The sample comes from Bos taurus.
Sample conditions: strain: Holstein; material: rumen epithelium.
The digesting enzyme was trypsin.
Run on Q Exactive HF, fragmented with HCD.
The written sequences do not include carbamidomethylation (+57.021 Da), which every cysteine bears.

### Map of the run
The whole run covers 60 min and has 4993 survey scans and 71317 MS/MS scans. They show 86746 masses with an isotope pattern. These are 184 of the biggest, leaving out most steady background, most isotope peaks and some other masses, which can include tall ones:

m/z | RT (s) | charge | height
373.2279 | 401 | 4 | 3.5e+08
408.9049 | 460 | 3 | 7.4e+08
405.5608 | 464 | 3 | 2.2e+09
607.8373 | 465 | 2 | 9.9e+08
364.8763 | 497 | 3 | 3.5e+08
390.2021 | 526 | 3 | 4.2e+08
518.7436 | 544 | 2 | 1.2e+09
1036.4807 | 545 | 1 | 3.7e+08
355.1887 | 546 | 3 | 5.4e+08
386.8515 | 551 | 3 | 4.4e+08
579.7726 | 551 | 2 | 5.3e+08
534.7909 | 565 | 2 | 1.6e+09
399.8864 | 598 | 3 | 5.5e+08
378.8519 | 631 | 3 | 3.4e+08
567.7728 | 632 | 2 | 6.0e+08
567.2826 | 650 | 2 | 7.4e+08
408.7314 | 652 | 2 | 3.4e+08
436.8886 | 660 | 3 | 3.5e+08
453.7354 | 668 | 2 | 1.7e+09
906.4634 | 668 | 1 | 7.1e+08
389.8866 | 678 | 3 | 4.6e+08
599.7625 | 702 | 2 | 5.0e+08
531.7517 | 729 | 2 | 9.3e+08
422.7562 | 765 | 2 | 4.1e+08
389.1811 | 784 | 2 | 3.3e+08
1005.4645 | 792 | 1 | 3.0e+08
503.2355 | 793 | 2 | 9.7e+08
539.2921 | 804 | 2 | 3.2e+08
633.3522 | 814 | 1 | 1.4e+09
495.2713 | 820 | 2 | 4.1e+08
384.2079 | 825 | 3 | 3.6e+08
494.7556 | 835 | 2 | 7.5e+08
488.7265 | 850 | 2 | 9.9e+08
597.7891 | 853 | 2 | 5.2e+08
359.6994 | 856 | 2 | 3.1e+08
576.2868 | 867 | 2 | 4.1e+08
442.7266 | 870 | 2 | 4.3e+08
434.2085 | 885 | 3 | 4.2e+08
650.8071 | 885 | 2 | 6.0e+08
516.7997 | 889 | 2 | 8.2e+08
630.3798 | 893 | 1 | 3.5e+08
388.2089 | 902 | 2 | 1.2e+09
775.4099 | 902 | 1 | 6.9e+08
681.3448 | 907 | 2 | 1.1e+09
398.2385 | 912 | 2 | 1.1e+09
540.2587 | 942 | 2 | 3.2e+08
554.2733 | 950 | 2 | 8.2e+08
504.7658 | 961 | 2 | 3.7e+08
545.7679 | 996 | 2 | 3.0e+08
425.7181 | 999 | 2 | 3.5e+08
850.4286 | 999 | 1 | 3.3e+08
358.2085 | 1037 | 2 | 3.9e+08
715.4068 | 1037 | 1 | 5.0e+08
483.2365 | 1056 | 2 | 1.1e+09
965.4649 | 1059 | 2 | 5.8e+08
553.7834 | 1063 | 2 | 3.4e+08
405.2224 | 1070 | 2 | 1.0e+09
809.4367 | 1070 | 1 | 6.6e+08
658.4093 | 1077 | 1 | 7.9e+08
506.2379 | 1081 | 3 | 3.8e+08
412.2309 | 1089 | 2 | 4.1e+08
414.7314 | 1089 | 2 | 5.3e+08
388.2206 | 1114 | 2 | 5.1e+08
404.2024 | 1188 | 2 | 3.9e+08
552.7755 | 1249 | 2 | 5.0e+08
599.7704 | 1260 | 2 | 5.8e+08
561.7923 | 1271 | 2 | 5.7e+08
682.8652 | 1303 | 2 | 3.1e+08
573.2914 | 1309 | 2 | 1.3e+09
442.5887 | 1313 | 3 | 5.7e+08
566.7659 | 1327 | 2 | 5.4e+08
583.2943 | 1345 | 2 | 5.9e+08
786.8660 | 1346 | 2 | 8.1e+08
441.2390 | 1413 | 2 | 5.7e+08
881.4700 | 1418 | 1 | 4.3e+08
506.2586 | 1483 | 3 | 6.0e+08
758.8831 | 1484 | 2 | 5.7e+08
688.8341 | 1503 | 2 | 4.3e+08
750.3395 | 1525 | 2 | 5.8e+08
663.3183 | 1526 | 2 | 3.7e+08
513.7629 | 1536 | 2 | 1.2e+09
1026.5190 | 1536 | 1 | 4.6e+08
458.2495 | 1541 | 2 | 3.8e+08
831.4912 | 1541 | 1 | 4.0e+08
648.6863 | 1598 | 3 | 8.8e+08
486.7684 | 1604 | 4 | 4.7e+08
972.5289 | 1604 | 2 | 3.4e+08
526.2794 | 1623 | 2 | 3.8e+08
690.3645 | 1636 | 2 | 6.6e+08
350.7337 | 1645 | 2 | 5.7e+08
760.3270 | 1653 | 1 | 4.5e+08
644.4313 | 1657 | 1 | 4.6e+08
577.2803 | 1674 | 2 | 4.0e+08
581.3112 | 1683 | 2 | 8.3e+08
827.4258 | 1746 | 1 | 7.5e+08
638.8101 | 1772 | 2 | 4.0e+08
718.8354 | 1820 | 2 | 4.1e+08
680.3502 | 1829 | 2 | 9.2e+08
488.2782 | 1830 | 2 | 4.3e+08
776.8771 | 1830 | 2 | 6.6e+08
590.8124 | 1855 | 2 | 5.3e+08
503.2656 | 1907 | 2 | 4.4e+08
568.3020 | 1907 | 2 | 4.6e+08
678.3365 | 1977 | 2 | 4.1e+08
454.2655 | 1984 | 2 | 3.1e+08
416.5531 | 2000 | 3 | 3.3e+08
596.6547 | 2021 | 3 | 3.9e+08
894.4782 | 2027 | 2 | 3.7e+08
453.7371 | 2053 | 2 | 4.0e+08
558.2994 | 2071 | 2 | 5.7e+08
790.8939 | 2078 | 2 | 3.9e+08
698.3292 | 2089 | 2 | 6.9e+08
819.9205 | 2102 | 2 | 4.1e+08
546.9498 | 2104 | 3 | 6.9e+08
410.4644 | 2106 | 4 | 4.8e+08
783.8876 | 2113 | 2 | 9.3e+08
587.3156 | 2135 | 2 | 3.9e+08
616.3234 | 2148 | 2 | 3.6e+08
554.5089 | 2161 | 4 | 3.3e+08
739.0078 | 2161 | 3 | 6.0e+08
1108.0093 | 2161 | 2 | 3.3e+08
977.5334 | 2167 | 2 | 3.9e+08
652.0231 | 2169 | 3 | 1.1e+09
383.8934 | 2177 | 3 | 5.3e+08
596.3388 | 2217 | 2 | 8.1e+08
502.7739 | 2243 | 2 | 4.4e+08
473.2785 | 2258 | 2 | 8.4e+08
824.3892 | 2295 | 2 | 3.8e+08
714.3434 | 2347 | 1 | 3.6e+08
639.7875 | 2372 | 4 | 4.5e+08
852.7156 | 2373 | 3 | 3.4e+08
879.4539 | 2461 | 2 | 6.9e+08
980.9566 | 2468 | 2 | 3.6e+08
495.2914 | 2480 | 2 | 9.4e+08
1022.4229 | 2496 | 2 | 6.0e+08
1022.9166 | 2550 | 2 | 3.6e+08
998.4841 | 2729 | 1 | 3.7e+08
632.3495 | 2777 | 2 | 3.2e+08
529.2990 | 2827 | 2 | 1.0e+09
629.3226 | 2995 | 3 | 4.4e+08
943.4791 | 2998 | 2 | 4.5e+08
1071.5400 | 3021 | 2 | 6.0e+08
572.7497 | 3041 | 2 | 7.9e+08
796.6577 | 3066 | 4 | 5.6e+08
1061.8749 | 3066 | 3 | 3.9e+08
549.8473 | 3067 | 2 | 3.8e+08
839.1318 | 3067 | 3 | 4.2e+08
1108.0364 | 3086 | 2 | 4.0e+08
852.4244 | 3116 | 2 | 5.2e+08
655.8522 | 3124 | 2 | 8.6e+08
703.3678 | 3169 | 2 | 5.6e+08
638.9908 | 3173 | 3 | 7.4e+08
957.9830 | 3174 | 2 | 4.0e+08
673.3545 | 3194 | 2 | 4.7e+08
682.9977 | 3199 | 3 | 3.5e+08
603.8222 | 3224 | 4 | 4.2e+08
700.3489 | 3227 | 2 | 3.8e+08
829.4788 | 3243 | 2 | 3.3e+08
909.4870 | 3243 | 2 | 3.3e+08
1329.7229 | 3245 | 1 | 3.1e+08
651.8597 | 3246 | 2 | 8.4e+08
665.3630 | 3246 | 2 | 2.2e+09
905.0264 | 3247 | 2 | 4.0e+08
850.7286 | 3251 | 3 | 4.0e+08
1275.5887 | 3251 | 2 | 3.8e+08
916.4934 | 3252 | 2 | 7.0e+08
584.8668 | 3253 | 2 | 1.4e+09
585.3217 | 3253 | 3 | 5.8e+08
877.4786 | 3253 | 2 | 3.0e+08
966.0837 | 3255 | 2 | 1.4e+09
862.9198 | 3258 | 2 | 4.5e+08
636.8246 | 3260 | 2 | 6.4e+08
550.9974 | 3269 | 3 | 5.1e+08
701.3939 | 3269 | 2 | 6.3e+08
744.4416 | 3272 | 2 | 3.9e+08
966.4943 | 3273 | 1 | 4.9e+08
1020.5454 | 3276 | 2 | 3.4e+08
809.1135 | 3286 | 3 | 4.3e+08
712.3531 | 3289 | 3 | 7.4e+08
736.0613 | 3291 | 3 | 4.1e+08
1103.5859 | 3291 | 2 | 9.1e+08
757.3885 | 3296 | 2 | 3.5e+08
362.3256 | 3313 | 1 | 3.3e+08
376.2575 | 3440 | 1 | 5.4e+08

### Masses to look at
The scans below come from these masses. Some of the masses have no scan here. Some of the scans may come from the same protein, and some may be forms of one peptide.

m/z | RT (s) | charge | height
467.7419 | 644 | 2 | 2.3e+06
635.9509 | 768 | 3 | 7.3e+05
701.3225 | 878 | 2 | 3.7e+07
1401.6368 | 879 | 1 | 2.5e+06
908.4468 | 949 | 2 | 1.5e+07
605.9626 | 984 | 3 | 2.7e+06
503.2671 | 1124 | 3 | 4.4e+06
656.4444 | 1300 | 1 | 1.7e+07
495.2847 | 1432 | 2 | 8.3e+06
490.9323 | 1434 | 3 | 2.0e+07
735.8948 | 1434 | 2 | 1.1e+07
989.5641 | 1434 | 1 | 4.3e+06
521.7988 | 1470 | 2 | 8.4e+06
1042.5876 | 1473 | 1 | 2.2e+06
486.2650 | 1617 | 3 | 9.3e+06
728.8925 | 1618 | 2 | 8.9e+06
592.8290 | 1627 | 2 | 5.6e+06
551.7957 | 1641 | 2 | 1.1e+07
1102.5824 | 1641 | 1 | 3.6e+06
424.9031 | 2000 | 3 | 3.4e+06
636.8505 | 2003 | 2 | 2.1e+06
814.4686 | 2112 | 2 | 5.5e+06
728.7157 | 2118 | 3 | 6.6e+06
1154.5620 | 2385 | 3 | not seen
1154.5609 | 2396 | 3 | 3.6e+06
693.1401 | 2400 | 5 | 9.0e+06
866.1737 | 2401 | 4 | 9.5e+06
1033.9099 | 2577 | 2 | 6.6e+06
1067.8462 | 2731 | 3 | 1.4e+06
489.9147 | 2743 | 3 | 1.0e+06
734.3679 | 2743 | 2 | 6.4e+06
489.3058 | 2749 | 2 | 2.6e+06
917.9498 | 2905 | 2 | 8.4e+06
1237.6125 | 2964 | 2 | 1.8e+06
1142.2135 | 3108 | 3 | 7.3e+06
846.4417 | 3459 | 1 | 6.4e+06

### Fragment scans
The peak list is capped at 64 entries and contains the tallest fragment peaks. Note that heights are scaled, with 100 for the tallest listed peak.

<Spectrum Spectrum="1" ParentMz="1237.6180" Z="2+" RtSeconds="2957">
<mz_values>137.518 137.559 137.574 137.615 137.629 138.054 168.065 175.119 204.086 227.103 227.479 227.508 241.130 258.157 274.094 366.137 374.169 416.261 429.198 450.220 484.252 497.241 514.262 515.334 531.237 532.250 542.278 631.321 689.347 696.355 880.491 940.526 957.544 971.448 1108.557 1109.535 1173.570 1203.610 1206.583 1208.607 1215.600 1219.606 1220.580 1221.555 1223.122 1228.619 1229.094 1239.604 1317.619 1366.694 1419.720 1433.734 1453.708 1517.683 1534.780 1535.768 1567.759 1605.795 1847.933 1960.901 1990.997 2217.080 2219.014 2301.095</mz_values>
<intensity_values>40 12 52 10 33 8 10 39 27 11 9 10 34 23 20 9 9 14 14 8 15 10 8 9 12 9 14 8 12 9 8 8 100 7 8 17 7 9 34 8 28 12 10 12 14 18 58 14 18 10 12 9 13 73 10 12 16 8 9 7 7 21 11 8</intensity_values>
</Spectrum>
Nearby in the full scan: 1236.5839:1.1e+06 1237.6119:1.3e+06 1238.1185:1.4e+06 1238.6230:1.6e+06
Suggested sequence: TRPEFYLNSYMDQQSVVGAIR
How sure: confident, 99%
Could also be: -
From: Collagen type VI alpha 3 chain (COL6A3, A0AAA9TAB4)
Peak annotations: y1 175.119 | internal PE 227.103 | b2-NH3 241.130 | b2 258.157 | internal PEF 374.169 | y4 416.261 | b4 484.252 | y5 515.334 | b5 631.321 | y9-NH3 940.526 | y9 957.544 | b16-H2O²⁺ 971.448 | b9 1108.557 | y11 1203.610 | precursor-H2O²⁺ 1228.619 | precursor-NH3²⁺ 1229.094 | y12 1366.694 | y13 1453.708 | b12 1517.683 | y14 1567.759 | y17 1990.997 | y19 2217.080

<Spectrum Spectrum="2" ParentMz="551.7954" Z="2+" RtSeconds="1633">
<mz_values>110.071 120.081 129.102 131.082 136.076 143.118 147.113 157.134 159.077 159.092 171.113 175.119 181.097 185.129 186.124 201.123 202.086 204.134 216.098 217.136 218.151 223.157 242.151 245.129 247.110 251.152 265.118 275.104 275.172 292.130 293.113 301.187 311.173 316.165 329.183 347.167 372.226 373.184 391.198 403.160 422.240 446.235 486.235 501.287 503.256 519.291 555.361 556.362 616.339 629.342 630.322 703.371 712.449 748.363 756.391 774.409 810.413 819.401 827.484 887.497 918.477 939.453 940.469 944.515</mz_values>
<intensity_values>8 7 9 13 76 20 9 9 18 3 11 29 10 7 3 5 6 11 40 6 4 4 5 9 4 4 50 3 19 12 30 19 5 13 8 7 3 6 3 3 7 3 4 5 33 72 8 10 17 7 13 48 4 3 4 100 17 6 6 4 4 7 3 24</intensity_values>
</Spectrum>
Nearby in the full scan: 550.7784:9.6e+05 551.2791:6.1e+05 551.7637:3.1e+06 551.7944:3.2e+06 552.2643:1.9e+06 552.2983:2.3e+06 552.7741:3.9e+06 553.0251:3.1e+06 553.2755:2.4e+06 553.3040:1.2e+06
Suggested sequence: SAGIASLGVGDR
How sure: confident, 99%
Could also be: -
From: Collagen type VI alpha 3 chain (COL6A3, A0AAA9TAB4)
Peak annotations: a2 131.082 | b2 159.077 | y1 175.119 | b3 216.098 | internal AGI 242.151 | a4 301.187 | b4-H2O 311.173 | b4 329.183 | y3 347.167 | y4 446.235 | y5-NH3 486.235 | y5 503.256 | y6 616.339 | y7 703.371 | y8-H2O 756.391 | y8 774.409 | y9 887.497 | y10 944.515
Probable co-eluting peptide: YEYQPFAGK, charge 2, m/z 551.76; its peaks: y1 147.113 | y2 204.134 | y3 275.172 | b2 293.113 | y4 422.240 | y5 519.291 | y7 810.413 | y8 939.453

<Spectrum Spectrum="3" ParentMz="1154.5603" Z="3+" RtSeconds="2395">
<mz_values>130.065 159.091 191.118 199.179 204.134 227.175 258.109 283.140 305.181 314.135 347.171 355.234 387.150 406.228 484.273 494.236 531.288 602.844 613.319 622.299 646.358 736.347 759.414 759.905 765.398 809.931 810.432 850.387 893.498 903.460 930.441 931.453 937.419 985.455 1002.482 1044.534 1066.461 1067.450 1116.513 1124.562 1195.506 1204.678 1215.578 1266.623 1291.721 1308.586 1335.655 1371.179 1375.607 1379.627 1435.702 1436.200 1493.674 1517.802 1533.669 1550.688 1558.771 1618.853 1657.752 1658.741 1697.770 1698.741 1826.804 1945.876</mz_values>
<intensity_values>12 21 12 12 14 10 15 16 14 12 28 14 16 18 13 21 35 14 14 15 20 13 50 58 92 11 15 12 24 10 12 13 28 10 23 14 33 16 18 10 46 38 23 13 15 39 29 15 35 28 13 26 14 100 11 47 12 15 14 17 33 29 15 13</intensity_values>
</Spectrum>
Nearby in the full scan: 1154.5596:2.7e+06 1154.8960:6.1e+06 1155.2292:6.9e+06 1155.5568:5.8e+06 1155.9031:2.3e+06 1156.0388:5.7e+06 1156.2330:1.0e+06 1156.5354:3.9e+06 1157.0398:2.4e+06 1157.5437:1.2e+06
Suggested sequence: AFQFVEAHGEVCPANWTPESPTIKPHPTASR
How sure: probable, 90%
Could also be: -
From: Thioredoxin-dependent peroxide reductase, mitochondrial (PRDX3, P35705)
Peak annotations: immonium W 159.091 | a2 191.118 | internal PAN 283.140 | internal PES 314.135 | b3 347.171 | b4 494.236 | y5 531.288 | y11²⁺ 602.844 | y12²⁺ 646.358 | y14²⁺ 759.414 | y7 765.398 | y15²⁺ 809.931 | y15²⁺+i 810.432 | y8 893.498 | b8 930.441 | b10 1116.513 | y11 1204.678 | b11 1215.578 | y23²⁺ 1266.623 | y12 1291.721 | b12 1375.607 | y14 1517.802 | y15 1618.853 | b15 1657.752 | b16-NH3 1826.804

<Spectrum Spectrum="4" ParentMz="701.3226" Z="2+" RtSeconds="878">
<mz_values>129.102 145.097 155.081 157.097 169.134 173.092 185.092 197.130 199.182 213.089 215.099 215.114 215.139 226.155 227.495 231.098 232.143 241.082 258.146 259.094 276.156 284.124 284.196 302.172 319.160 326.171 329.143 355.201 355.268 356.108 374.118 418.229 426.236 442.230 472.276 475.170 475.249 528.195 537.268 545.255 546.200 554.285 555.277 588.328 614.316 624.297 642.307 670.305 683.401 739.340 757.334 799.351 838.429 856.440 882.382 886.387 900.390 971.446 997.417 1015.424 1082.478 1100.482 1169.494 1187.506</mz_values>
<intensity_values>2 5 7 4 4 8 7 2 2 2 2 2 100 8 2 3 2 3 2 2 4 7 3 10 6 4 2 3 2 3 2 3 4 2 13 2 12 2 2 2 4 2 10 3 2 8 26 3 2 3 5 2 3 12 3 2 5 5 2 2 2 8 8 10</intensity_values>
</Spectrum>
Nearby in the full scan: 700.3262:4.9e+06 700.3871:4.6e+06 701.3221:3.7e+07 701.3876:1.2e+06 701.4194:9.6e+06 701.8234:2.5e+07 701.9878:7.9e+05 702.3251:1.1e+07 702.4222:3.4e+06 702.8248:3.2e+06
Suggested sequence: ATEEDPKEAESPV
How sure: confident, 99%
Could also be: -
From: Monocarboxylate transporter 1 (SLC16A1, Q3MHW6)
Peak annotations: a2 145.097 | b2-H2O 155.081 | internal SP-CO 157.097 | b2 173.092 | internal SP 185.092 | y2-H2O 197.130 | internal DP 213.089 | y2 215.139 | internal PK 226.155 | internal TE 231.098 | internal EE-H2O 241.082 | internal KE 258.146 | internal EE 259.094 | b3-H2O 284.124 | y3 302.172 | internal EED-H2O 356.108 | internal EED 374.118 | internal PKEA 426.236 | internal TEED 475.170 | b5-H2O 528.195 | b5 546.200 | internal PKEAE 555.277 | internal PKEAES 642.307 | y8-H2O 838.429 | y8 856.440 | b8-H2O 882.382 | b8 900.390 | b9 971.446 | b10-H2O 1082.478 | b10 1100.482 | b11-H2O 1169.494 | b11 1187.506

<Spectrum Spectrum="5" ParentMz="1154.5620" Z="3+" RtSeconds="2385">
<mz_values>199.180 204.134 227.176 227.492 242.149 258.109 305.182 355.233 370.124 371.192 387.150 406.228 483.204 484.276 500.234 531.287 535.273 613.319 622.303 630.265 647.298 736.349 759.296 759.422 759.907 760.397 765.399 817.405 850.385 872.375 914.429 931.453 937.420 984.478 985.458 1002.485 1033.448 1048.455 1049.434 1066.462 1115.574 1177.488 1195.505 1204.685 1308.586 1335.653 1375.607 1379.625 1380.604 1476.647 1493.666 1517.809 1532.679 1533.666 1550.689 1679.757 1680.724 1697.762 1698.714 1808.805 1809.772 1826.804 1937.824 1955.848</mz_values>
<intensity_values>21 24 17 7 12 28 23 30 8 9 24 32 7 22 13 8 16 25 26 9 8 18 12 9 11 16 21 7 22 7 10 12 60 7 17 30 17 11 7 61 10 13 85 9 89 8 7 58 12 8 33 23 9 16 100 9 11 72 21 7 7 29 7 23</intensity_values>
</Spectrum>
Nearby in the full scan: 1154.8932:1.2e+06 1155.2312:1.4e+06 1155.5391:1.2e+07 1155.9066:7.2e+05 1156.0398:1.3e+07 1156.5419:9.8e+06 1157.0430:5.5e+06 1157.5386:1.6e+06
Same precursor as scan 3 and at about the same time. The peaks in common include scan 3's b12, y5, y7, y11 and y14.
Suggested sequence: AFQFVEAHGEVCPANWTPESPTIKPHPTASR
How sure: possible, 60%
Could also be: -
From: Thioredoxin-dependent peroxide reductase, mitochondrial (PRDX3, P35705), if the peptide is right
Peak annotations: y5 531.287 | y7 765.399 | y11 1204.685 | b12 1375.607 | y14 1517.809 | b16-NH3 1826.804

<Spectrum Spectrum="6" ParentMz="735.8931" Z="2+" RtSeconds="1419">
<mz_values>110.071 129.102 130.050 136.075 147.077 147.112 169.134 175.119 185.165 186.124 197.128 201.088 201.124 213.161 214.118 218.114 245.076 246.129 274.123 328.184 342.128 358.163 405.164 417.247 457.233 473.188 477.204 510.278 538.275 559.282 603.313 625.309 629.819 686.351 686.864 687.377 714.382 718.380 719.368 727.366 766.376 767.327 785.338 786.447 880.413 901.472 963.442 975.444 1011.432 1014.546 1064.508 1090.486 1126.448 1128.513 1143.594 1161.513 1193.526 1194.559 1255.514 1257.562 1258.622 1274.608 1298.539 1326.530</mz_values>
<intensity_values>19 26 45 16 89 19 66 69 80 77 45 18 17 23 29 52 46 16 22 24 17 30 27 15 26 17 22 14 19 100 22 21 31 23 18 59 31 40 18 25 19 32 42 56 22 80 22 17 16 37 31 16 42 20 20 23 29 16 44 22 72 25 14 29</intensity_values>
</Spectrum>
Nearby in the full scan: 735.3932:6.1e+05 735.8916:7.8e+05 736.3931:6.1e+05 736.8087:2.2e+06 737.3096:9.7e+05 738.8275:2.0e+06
Suggested sequence: VIDELDVKPEGTR
How sure: confident, 99%
Could also be: -
From: Collagen type VI alpha 3 chain (COL6A3, A0AAA9TAB4)
Peak annotations: y1 175.119 | a2 185.165 | b2 213.161 | b3 328.184 | internal IDE 358.163 | b4 457.233 | internal DELD 473.188 | y5 559.282 | y11²⁺ 629.819 | y12²⁺ 686.351 | y6 687.377 | y7 786.447 | y8 901.472 | y9 1014.546 | y10 1143.594 | y11 1258.622
Probable co-eluting peptide: LTWHSCPEDEAQ, charge 2, m/z 736.81; its peaks: y1 147.077 | y2 218.114 | b4 538.275 | b5 625.309 | b6 785.338 | b8 1011.432

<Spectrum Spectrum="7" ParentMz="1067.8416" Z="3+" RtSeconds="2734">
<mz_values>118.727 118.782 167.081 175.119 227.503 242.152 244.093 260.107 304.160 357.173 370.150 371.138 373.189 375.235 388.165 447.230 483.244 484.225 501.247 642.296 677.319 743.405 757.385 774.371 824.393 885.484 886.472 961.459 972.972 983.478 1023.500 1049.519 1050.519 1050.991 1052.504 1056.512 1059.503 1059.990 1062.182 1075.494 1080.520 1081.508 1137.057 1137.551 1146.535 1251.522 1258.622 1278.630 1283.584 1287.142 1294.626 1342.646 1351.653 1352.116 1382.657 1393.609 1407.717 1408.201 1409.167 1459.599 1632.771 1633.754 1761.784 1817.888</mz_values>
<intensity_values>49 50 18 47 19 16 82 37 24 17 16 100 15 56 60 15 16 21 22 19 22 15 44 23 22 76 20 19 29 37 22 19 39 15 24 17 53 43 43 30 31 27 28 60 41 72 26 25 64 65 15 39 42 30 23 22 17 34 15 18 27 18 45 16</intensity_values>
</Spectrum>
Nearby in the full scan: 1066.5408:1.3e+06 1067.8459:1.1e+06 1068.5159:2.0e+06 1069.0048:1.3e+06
Suggested sequence: QMQLQGGSVLNTGAALSYVHANHFTEAGGSR
How sure: probable, 90%
Could also be: -
From: Collagen type VI alpha 3 chain (COL6A3, A0AAA9TAB4)
Peak annotations: y1 175.119 | internal QL 242.152 | b2 260.107 | b3-H2O 370.150 | b3-NH3 371.138 | internal MQL 373.189 | b3 388.165 | y5 447.230 | b4-H2O 483.244 | b4-NH3 484.225 | b4 501.247 | y12²⁺ 642.296 | y7 677.319 | y8 824.393 | y9 961.459 | y19²⁺ 972.972 | y20²⁺ 1023.500 | precursor-NH3³⁺ 1062.182 | y10 1075.494 | y21²⁺ 1080.520 | y22²⁺ 1137.057 | y22²⁺+i 1137.551 | y11 1146.535 | y25²⁺ 1258.622 | y26-NH3²⁺ 1278.630 | y12 1283.584 | y26²⁺ 1287.142 | y27-NH3²⁺ 1342.646 | y13 1382.657 | y28²⁺ 1407.717 | y15 1632.771

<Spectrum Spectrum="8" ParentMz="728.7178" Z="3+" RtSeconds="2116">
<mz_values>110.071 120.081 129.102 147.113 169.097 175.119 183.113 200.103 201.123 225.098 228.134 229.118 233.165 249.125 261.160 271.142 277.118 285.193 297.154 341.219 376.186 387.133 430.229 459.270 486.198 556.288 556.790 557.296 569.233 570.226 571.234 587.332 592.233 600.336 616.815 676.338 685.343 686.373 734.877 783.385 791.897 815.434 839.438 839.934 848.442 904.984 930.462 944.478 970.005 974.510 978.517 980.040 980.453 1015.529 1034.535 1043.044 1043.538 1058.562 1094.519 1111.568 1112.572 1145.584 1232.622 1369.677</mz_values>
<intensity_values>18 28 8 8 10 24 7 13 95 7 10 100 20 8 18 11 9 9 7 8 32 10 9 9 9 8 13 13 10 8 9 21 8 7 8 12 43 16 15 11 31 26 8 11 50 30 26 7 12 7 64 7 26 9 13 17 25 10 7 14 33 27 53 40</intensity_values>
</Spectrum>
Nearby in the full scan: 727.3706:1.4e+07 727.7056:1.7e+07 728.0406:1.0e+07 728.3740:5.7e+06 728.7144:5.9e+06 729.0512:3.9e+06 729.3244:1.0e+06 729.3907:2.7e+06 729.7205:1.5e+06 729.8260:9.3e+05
Suggested sequence: VEFLLNVHSSKDEVQNAVR
How sure: confident, 99%
Could also be: -
From: Collagen type VI alpha 3 chain (COL6A3, A0AAA9TAB4)
Peak annotations: immonium H 110.071 | immonium F 120.081 | y1 175.119 | a2 201.123 | internal HS 225.098 | internal LN 228.134 | b2 229.118 | internal FL-CO 233.165 | internal EF-CO 249.125 | internal FL 261.160 | internal EF 277.118 | internal LLN 341.219 | b3 376.186 | y4 459.270 | y11²⁺ 616.815 | y12-H2O²⁺ 676.338 | y12²⁺ 685.343 | y13²⁺ 734.877 | y14-NH3²⁺ 783.385 | y14²⁺ 791.897 | y7 815.434 | y15-H2O²⁺ 839.438 | y15-NH3²⁺ 839.934 | y15²⁺ 848.442 | y16²⁺ 904.984 | y8 930.462 | y17-NH3²⁺ 970.005 | y17²⁺ 978.517 | y18-NH3²⁺ 1034.535 | y18²⁺ 1043.044 | y18²⁺+i 1043.538 | y9 1058.562 | y10 1145.584 | y11 1232.622 | y12 1369.677

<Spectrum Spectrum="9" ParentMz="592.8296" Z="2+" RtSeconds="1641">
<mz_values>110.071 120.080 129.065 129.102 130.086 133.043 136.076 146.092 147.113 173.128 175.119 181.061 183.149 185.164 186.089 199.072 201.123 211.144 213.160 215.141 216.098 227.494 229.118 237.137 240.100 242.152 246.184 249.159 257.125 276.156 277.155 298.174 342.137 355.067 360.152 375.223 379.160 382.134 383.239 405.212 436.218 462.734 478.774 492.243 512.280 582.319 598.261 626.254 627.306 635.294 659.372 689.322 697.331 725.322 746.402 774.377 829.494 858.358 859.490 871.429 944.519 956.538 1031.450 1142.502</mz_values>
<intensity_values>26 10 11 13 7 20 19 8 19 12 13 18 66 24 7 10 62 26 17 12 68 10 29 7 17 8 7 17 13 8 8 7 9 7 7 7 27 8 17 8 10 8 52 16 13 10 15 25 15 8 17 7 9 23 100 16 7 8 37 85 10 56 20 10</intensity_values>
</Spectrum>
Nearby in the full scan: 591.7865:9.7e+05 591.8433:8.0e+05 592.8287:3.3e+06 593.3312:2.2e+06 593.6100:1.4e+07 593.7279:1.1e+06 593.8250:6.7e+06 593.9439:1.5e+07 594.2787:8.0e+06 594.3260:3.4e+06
Suggested sequence: VEPLSGNLVEK
How sure: confident, 99%
Could also be: -
From: Lymphocyte antigen 6D (LY6D, Q148C3)
Peak annotations: y1-H2O 129.102 | y1-NH3 130.086 | y1 147.113 | a2 201.123 | b2 229.118 | y2 276.156 | a3 298.174 | y3 375.223 | y9²⁺ 478.774 | y6 659.372 | y7 746.402 | y8 859.490 | y9 956.538

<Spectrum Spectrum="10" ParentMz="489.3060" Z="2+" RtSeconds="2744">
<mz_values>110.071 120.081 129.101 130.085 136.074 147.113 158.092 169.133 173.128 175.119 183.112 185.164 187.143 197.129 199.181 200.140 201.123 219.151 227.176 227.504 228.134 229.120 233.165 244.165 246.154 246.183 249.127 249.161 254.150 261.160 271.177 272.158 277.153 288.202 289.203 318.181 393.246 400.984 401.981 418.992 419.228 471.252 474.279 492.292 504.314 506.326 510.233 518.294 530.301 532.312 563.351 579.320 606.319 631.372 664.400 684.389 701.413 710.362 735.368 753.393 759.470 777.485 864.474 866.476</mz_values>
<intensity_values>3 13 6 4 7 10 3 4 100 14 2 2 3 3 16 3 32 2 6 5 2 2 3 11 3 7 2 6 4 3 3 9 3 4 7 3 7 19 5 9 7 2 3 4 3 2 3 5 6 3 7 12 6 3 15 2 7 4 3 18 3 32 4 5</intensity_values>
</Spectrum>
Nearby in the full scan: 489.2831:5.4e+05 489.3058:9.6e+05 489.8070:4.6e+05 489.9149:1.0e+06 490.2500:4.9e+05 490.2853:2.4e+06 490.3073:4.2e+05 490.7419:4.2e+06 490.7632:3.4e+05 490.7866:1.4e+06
Suggested sequence: TVLTGLFVK
How sure: confident, 99%
Could also be: -
From: Lipocalin/cytosolic fatty-acid binding domain-containing protein (LOC104969973, G3X700)
Peak annotations: immonium F 120.081 | y1-H2O 129.101 | y1-NH3 130.085 | y1 147.113 | a2 173.128 | b2-H2O 183.112 | b2 201.123 | internal LF-CO 233.165 | y2 246.183 | internal LTG-H2O 254.150 | internal LF 261.160 | internal LTG 272.158 | internal GLF 318.181 | y3 393.246 | internal TGLF 419.228 | y4 506.326 | y5 563.351 | y6 664.400 | y7-H2O 759.470 | y7 777.485

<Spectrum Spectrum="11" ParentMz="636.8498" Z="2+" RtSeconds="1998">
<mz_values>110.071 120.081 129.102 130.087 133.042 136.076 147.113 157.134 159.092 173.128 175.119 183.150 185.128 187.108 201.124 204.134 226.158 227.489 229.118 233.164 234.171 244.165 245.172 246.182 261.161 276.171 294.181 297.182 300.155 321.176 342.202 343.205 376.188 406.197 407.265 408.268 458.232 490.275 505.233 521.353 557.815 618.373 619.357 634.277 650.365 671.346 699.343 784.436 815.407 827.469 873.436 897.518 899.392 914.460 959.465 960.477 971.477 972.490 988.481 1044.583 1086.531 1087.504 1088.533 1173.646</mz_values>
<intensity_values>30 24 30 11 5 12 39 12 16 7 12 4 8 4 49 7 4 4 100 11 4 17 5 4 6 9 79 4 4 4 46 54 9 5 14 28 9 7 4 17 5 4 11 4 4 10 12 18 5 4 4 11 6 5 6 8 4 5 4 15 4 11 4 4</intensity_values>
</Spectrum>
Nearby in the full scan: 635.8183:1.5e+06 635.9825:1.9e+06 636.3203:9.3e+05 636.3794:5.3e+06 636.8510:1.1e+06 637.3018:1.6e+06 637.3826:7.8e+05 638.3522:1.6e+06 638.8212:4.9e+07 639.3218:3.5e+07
Against scan 8, the neutral mass is about 911.45 Da lighter. Shared peaks include that scan's b2 and b3. Shifted by that mass: that scan's y9 to 147.113 (y1 here), y11 to 321.176 (y3 here), y12 to 458.232 (y4 here).
Suggested sequence: VEFLLNVHSSK
How sure: confident, 99%
Could also be: -
From: Collagen type VI alpha 3 chain (COL6A3, A0AAA9TAB4)
Peak annotations: immonium H 110.071 | immonium F 120.081 | y1-H2O 129.102 | y1-NH3 130.087 | y1 147.113 | a2 201.124 | b2 229.118 | y3 321.176 | b3 376.188 | y4 458.232 | y6 671.346 | y7 784.436 | y8 897.518 | y9 1044.583

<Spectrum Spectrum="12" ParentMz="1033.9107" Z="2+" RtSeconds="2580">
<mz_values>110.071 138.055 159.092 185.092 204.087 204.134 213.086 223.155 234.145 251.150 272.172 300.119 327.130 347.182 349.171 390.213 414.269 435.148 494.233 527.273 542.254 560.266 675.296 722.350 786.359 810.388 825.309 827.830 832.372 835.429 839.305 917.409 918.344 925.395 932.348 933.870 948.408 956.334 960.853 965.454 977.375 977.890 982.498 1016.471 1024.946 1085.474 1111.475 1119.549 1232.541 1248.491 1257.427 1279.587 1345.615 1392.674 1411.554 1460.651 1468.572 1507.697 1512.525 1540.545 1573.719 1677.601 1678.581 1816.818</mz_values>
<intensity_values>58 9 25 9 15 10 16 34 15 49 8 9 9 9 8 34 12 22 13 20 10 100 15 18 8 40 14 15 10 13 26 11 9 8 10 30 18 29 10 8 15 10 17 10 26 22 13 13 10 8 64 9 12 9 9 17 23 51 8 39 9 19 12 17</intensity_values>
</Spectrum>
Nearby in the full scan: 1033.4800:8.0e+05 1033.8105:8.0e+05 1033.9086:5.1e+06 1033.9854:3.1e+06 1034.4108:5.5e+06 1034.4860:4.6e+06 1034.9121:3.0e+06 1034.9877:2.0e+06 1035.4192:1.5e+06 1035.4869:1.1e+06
Suggested sequence: no peptide assigned
Seems to contain ions of: HLNEIDLFHCIDPNDSK, charge 2, m/z 1033.98; its peaks: y2 234.145 | b2 251.150 | y3 349.171 | b4 494.233 | y5 560.266 | y6 675.296 | b6 722.350 | b7 835.429 | y8 948.408 | b8 982.498 | y9 1085.474 | y10 1232.541 | b10 1279.587 | y11 1345.615 | b11 1392.674 | y12 1460.651 | b12 1507.697 | y15 1816.818

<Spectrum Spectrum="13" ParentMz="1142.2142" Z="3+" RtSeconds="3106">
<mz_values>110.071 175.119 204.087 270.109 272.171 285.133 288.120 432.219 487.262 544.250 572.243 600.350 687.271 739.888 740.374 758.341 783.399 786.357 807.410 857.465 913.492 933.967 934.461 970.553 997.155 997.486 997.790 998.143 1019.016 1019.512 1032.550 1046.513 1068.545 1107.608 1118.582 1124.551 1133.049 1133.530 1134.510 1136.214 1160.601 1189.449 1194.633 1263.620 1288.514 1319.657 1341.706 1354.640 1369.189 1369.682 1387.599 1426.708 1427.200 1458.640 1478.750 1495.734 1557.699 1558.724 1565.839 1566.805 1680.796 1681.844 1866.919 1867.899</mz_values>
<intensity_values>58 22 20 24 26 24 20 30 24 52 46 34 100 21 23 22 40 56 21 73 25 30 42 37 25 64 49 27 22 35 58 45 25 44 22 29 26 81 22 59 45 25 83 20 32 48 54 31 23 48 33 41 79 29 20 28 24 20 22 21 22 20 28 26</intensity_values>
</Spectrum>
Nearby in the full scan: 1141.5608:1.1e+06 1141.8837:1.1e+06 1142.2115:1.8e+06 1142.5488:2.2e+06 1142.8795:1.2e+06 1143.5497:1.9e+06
Suggested sequence: ASEFHDVNCEVVAVSVDSHFSHLAWINTPR isolated at M+1
How sure: confident, 99%
Could also be: -
From: Thioredoxin-dependent peroxide reductase, mitochondrial (PRDX3, P35705)
Peak annotations: immonium H 110.071 | y1 175.119 | b3-H2O 270.109 | y2 272.171 | internal FH 285.133 | b3 288.120 | y4 487.262 | a5 544.250 | b5 572.243 | y5 600.350 | b6 687.271 | y12²⁺ 739.888 | y13²⁺ 783.399 | b7 786.357 | y7 857.465 | y16²⁺ 933.967 | y16²⁺+i 934.461 | y8 970.553 | y18²⁺ 1019.016 | y18²⁺+i 1019.512 | y19²⁺ 1068.545 | y9 1107.608 | precursor-NH3³⁺ 1136.214 | b10 1189.449 | y10 1194.633 | b11 1288.514 | y23²⁺ 1319.657 | y11 1341.706 | y24²⁺ 1369.189 | y24²⁺+i 1369.682 | b12 1387.599 | y25²⁺ 1426.708 | y25²⁺+i 1427.200 | b13 1458.640 | y12 1478.750 | b14 1557.699 | y14 1680.796 | y16 1866.919

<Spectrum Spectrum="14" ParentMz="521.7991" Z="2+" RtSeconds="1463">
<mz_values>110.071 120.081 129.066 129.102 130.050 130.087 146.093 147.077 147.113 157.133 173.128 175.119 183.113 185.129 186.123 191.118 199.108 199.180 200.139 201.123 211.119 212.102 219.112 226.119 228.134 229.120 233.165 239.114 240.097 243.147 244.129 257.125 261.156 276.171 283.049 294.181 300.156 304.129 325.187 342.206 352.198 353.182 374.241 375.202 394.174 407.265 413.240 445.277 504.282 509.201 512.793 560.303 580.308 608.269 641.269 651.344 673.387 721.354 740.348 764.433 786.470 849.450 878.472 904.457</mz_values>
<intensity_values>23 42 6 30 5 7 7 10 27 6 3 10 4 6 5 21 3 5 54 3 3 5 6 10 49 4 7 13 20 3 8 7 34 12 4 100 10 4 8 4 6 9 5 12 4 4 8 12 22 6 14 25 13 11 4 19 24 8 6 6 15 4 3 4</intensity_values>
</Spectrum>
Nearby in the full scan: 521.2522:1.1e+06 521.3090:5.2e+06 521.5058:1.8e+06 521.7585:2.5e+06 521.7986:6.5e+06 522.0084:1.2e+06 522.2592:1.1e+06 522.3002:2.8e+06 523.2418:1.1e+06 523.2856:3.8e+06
Suggested sequence: QQIIDAINK
How sure: confident, 99%
Could also be: -
From: Collagen type VI alpha 3 chain (COL6A3, A0AAA9TAB4)
Peak annotations: y1-H2O 129.102 | y1-NH3 130.087 | y1 147.113 | b2-H2O 239.114 | b2-NH3 240.097 | y2-H2O 243.147 | y2-NH3 244.129 | b2 257.125 | y2 261.156 | internal IDA 300.156 | internal IID 342.206 | b3-H2O 352.198 | b3-NH3 353.182 | y3 374.241 | internal IIDA 413.240 | y4 445.277 | precursor-H2O²⁺ 512.793 | y5 560.303 | b5-H2O 580.308 | b6-H2O 651.344 | y6 673.387 | b7-H2O 764.433 | y7 786.470 | b8-H2O 878.472
Probable co-eluting peptide: SSFLVDCSK, charge 2, m/z 521.75; its peaks: y3 394.174 | y4 509.201 | y5 608.269 | y6 721.354

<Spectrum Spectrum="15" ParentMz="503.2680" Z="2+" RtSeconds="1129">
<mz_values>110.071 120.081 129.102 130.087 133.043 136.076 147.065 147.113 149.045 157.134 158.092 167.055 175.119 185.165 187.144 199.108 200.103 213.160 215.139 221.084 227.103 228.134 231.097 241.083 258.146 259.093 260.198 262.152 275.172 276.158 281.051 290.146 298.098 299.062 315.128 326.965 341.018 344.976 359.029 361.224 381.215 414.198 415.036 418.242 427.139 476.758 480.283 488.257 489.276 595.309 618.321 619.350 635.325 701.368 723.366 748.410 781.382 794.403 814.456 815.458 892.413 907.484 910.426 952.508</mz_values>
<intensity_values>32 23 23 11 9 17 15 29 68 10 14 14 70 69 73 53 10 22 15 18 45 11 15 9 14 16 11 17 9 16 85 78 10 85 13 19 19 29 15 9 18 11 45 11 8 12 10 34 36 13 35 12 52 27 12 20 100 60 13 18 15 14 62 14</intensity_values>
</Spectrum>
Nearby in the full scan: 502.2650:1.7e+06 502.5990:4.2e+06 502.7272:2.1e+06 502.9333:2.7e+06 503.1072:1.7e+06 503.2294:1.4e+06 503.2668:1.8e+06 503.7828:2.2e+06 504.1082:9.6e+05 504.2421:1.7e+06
Suggested sequence: KEITFPDR
How sure: likely, 65%
Could also be: -
From: Centrosomal P4.1-associated protein (CENPJ, E1BL95), if the peptide is right
Peak annotations: immonium F 120.081 | y1-NH3 158.092 | y1 175.119 | b4-NH3²⁺ 228.134 | b2 258.146 | y2 290.146 | b5 619.350 | y5 635.325 | y6 748.410

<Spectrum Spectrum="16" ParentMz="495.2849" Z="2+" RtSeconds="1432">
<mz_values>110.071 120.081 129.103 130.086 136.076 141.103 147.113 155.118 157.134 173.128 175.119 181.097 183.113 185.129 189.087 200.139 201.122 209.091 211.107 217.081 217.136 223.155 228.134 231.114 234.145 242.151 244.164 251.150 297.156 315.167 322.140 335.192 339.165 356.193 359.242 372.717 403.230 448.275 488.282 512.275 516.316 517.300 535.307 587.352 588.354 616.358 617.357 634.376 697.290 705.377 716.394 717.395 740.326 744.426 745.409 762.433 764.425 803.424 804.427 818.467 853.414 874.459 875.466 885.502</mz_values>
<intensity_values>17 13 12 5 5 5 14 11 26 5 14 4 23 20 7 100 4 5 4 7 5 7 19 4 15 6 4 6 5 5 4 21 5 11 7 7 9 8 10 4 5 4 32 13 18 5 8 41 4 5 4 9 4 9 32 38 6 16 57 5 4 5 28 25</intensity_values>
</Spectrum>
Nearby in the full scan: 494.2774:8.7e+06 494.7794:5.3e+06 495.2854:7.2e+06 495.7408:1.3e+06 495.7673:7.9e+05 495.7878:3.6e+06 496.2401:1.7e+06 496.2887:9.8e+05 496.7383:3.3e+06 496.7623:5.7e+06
Suggested sequence: NLQVSLTSK
How sure: confident, 99%
Could also be: -
From: Collagen type VI alpha 3 chain (COL6A3, A0AAA9TAB4)
Peak annotations: y1-H2O 129.103 | y1-NH3 130.086 | y1 147.113 | internal SL-CO 173.128 | internal SL-H2O 183.113 | internal TS 189.087 | a2 200.139 | internal SL 201.122 | b2-NH3 211.107 | b2 228.134 | y2 234.145 | internal LQ 242.151 | internal QVS-H2O 297.156 | internal QVS 315.167 | y3 335.192 | b3-NH3 339.165 | b3 356.193 | y7-H2O²⁺ 372.717 | y4 448.275 | y5-H2O 517.300 | y5 535.307 | y6-H2O 616.358 | y6-NH3 617.357 | y6 634.376 | y7-H2O 744.426 | y7-NH3 745.409 | y7 762.433
Probable co-eluting peptide: LASEVEALR, charge 2, m/z 494.28; its peaks: y1 175.119 | b2 185.129 | y3 359.242 | y4 488.282 | y5 587.352 | y6 716.394 | y7 803.424 | y8 874.459

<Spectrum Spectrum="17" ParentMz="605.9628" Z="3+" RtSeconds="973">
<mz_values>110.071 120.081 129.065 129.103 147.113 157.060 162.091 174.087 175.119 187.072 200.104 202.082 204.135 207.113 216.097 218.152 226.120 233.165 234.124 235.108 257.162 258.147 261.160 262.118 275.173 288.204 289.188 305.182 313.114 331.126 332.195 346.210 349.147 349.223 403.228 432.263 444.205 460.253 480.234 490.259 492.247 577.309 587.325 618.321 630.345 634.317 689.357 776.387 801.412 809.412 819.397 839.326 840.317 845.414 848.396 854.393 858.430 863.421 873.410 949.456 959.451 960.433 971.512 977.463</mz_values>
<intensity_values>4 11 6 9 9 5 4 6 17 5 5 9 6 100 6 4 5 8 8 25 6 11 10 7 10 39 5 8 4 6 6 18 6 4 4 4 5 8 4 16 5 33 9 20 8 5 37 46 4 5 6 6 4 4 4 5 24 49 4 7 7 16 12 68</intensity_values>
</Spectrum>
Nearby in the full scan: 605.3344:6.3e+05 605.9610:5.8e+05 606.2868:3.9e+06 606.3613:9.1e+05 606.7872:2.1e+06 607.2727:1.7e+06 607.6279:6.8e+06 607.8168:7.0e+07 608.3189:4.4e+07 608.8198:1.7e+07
Suggested sequence: GASDANTDLIGGNPKEEK
How sure: probable, 90%
Could also be: -
From: Monocarboxylate transporter 1 (SLC16A1, Q3MHW6)
Peak annotations: b2 129.065 | y1-H2O 129.103 | y1 147.113 | b3 216.097 | y2-H2O 258.147 | b4-H2O 313.114 | b4 331.126 | y5 630.345 | y7 801.412 | y8 858.430 | y9 971.512

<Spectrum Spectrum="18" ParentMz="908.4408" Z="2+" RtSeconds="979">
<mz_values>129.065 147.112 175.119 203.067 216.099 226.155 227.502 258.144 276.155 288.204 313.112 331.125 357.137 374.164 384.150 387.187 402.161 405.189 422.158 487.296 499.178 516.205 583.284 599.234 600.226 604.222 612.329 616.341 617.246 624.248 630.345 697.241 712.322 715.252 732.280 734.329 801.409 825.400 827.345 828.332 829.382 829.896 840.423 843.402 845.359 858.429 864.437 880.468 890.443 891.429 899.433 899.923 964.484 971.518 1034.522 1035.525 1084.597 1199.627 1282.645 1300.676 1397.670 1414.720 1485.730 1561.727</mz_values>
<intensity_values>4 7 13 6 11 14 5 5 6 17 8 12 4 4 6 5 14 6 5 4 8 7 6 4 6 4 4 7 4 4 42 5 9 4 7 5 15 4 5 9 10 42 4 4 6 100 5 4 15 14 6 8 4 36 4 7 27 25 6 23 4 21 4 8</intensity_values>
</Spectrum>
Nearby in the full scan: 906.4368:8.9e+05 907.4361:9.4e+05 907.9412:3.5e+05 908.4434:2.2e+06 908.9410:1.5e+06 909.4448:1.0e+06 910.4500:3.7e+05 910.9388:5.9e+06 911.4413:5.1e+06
The same neutral mass as scan 17, at another charge and at about the same time. Recurring here: that scan's b2, b3, b4, y1, y5, y7, y8 and y9.
Suggested sequence: GASDANTDLIGGNPKEEK
How sure: confident, 99%
Could also be: -
From: Monocarboxylate transporter 1 (SLC16A1, Q3MHW6)
Peak annotations: b2 129.065 | y1 147.112 | internal SD 203.067 | b3 216.099 | internal PK 226.155 | y2-H2O 258.144 | y2 276.155 | b4-H2O 313.112 | b4 331.125 | a5 374.164 | b5-H2O 384.150 | y3-H2O 387.187 | b5 402.161 | b6-NH3 499.178 | b6 516.205 | b7-H2O 599.234 | b7-NH3 600.226 | y5-H2O 612.329 | b7 617.246 | y5 630.345 | b8-NH3 715.252 | b8 732.280 | y7 801.409 | b9-H2O 827.345 | b9-NH3 828.332 | y8-H2O 840.423 | b9 845.359 | y8 858.429 | precursor-H2O²⁺ 899.433 | precursor-NH3²⁺ 899.923 | y9 971.518 | y10 1084.597 | y11 1199.627 | y12 1300.676 | y13 1414.720

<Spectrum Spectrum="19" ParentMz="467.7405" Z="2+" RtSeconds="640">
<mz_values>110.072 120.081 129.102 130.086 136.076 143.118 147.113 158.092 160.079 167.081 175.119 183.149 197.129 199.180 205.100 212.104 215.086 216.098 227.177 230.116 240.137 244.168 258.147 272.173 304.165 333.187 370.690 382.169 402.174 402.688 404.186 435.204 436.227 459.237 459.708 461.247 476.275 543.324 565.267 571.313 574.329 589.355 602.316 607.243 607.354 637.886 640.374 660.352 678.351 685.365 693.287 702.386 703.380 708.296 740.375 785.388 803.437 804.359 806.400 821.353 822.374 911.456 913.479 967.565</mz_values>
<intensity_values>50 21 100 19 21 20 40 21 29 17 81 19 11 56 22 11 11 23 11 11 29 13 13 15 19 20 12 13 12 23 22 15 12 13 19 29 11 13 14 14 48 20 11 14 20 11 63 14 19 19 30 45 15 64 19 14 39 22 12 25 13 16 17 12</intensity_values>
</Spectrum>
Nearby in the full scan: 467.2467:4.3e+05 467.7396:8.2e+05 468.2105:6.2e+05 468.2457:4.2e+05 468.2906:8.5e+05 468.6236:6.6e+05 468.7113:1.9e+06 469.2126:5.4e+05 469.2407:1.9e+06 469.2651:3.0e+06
Suggested sequence: MTQLQGTR
How sure: confident, 99%
Could also be: -
From: Collagen type VI alpha 3 chain (COL6A3, A0AAA9TAB4)
Peak annotations: y1-NH3 158.092 | y1 175.119 | a2 205.100 | b2-H2O 215.086 | y3 333.187 | y4 461.247 | y5 574.329 | y6-NH3 685.365 | y6 702.386 | y7 803.437

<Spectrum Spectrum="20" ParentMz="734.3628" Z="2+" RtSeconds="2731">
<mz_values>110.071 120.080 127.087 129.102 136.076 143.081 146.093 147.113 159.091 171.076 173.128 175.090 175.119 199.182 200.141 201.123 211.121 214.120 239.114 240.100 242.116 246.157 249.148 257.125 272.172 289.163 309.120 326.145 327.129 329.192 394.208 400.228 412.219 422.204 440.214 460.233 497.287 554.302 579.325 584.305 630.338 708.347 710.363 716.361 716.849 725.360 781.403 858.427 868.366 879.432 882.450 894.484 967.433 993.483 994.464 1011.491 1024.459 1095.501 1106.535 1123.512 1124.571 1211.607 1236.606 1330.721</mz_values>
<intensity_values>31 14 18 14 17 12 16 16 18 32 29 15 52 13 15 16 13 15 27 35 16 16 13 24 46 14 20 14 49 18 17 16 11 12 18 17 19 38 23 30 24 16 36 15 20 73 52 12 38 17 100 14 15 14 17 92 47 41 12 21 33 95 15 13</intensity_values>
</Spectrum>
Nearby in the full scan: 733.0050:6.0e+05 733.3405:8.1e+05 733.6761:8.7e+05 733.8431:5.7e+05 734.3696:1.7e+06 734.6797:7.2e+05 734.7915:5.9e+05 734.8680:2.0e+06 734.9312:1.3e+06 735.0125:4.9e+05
Suggested sequence: QQSLETAMSFVAR
How sure: confident, 99%
Could also be: -
From: Collagen type VI alpha 3 chain (COL6A3, A0AAA9TAB4)
Peak annotations: immonium F 120.080 | internal SL-CO 173.128 | y1 175.119 | internal SL 201.123 | b2-H2O 239.114 | b2-NH3 240.100 | y2 246.157 | b2 257.125 | b3-H2O 326.145 | b3-NH3 327.129 | b4-NH3 440.214 | y5 579.325 | y6 710.363 | precursor-H2O²⁺ 725.360 | y7 781.403 | y8 882.450 | y9-H2O 993.483 | y9-NH3 994.464 | y9 1011.491 | b10 1123.512 | y10 1124.571 | y11 1211.607

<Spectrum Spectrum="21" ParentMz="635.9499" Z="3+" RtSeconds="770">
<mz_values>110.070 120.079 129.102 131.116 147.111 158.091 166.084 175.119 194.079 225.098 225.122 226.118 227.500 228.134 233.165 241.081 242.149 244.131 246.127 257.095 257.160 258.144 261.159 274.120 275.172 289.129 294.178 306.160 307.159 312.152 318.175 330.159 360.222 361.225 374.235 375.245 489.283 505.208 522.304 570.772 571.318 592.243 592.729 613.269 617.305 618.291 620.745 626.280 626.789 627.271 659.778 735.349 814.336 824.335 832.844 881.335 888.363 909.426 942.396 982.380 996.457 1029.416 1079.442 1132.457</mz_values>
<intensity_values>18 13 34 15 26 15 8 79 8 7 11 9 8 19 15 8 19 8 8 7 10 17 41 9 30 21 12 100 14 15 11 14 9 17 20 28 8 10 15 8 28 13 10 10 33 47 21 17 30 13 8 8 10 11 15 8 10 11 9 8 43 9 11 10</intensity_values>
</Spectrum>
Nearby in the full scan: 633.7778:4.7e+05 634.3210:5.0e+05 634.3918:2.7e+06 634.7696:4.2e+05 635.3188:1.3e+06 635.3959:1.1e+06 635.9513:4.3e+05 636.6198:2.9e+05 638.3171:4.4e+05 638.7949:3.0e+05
Suggested sequence: LQEAEQQHQSDCSAFK
How sure: probable, 90%
Could also be: -
From: Tuftelin (TUFT1, P27628)
Peak annotations: immonium H 110.070 | immonium F 120.079 | y1-H2O 129.102 | y1 147.111 | b2-NH3 225.122 | b2 242.149 | y2 294.178 | y11-NH3²⁺ 659.778 | y7 814.336 | y14-NH3²⁺ 824.335 | y14²⁺ 832.844 | y15-NH3²⁺ 888.363 | y8 942.396 | y9 1079.442

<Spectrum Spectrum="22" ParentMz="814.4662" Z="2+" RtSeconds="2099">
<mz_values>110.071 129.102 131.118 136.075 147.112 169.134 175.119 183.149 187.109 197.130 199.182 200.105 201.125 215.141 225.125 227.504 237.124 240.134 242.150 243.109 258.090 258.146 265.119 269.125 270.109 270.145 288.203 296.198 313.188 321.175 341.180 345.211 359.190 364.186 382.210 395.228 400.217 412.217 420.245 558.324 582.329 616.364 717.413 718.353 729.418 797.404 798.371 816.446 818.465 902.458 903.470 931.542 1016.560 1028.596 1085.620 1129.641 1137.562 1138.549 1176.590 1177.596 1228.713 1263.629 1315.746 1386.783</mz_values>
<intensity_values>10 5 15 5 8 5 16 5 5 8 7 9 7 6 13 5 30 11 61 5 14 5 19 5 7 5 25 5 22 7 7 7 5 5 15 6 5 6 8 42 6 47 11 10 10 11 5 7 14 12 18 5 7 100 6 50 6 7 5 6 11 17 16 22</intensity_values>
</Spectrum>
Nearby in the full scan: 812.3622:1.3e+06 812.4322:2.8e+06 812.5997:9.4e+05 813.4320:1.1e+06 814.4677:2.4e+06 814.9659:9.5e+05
Suggested sequence: LQASVTPLTTPVVSSK
How sure: confident, 99%
Could also be: -
From: Collagen type VI alpha 3 chain (COL6A3, A0AAA9TAB4)
Peak annotations: y1-H2O 129.102 | y1 147.112 | internal PV-CO 169.134 | internal SV 187.109 | internal PV 197.130 | internal QA 200.105 | internal VT 201.125 | internal LT 215.141 | b2-NH3 225.125 | internal ASV-H2O 240.134 | b2 242.150 | internal ASV 258.146 | internal PVV 296.198 | b3 313.188 | y3 321.175 | internal ASVT 359.190 | b4-H2O 382.210 | b4 400.217 | y4 420.245 | b6-H2O 582.329 | y6 616.364 | y7 717.413 | y8 818.465 | y9 931.542 | y10 1028.596 | y11 1129.641 | y12 1228.713 | y13 1315.746 | y14 1386.783

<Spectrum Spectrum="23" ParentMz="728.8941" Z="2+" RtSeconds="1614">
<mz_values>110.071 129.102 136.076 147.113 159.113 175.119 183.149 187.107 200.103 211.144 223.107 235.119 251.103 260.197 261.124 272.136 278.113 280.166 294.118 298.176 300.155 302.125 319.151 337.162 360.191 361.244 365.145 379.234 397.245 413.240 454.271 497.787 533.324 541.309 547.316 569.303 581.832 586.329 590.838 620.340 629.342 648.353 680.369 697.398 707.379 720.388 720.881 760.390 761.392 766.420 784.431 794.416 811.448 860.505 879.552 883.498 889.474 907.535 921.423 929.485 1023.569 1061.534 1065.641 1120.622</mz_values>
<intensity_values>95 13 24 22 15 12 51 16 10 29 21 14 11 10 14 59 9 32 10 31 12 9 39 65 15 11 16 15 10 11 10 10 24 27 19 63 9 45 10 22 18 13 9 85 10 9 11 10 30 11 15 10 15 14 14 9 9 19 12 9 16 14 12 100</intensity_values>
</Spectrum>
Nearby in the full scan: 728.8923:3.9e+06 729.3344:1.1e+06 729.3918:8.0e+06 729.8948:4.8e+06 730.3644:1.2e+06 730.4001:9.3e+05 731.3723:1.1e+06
Suggested sequence: AQHPYVLTADTLK
How sure: confident, 99%
Could also be: -
From: Collagen type VI alpha 3 chain (COL6A3, A0AAA9TAB4)
Peak annotations: immonium H 110.071 | y1-H2O 129.102 | immonium Y 136.076 | y1 147.113 | b2 200.103 | y2 260.197 | b3-H2O 319.151 | b3 337.162 | internal PYV 360.191 | y3 361.244 | y11-H2O²⁺ 620.340 | y11²⁺ 629.342 | y6 648.353 | y8 860.505 | y9 1023.569 | y10 1120.622

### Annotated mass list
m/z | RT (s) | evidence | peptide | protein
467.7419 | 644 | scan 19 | MTQLQGTR | COL6A3
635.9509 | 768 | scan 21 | LQEAEQQHQSDCSAFK | TUFT1
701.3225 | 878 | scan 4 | ATEEDPKEAESPV | SLC16A1
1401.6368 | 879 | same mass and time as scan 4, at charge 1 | ATEEDPKEAESPV | SLC16A1
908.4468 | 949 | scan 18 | GASDANTDLIGGNPKEEK | SLC16A1
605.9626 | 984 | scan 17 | GASDANTDLIGGNPKEEK | SLC16A1
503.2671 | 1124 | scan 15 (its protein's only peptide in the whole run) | KEITFPDR (uncertain) | CENPJ, if the peptide is right (rests on one peptide)
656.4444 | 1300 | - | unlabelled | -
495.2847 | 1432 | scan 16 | NLQVSLTSK | COL6A3
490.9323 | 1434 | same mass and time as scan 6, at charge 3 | VIDELDVKPEGTR | COL6A3
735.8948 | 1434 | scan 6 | VIDELDVKPEGTR | COL6A3
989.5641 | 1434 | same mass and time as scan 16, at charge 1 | NLQVSLTSK | COL6A3
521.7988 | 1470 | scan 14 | QQIIDAINK | COL6A3
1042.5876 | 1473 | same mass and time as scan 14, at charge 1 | QQIIDAINK | COL6A3
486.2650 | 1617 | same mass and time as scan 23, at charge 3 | AQHPYVLTADTLK | COL6A3
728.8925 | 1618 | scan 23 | AQHPYVLTADTLK | COL6A3
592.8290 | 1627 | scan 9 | VEPLSGNLVEK | LY6D
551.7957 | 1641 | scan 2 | SAGIASLGVGDR | COL6A3
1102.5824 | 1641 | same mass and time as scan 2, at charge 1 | SAGIASLGVGDR | COL6A3
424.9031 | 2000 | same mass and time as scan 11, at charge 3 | VEFLLNVHSSK | COL6A3
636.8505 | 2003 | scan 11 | VEFLLNVHSSK | COL6A3
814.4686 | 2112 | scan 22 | LQASVTPLTTPVVSSK | COL6A3
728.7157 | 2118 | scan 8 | VEFLLNVHSSKDEVQNAVR | COL6A3
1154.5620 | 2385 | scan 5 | AFQFVEAHGEVCPANWTPESPTIKPHPTASR (uncertain) | PRDX3, if the peptide is right
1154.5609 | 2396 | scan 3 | AFQFVEAHGEVCPANWTPESPTIKPHPTASR | PRDX3
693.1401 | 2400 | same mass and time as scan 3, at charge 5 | AFQFVEAHGEVCPANWTPESPTIKPHPTASR | PRDX3
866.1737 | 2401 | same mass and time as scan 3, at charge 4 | AFQFVEAHGEVCPANWTPESPTIKPHPTASR | PRDX3
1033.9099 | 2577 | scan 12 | unlabelled | -
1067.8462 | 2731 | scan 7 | QMQLQGGSVLNTGAALSYVHANHFTEAGGSR | COL6A3
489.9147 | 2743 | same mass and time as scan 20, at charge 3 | QQSLETAMSFVAR | COL6A3
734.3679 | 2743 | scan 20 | QQSLETAMSFVAR | COL6A3
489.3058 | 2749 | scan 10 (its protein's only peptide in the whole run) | TVLTGLFVK | Lipocalin/cytosolic fatty-acid binding domain-containing protein (G3X700) (rests on one peptide)
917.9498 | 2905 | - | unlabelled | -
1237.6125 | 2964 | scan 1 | TRPEFYLNSYMDQQSVVGAIR | COL6A3
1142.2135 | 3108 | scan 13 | ASEFHDVNCEVVAVSVDSHFSHLAWINTPR isolated at M+1 | PRDX3
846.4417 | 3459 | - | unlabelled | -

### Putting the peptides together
- Scans 1, 2, 6, 7, 8, 11, 14, 16, 19, 20, 22 and 23: 12 peptides of Collagen type VI alpha 3 chain (COL6A3, A0AAA9TAB4). These scans cover residues 537-567, 691-703, 905-925, 1045-1060, 1111-1129, 1394-1405, 1529-1537, 1748-1760, 2304-2325 and 2535-2542 of its 3061 residues.
- Scans 3 and 13: 2 peptides of Thioredoxin-dependent peroxide reductase, mitochondrial (PRDX3, P35705). These scans cover residues 120-149 and 219-249 of its 257 residues. Scan 5 may belong here too.
- Scans 4, 17 and 18: 2 peptides of Monocarboxylate transporter 1 (SLC16A1, Q3MHW6). These scans cover residues 225-242 and 489-501 of its 501 residues.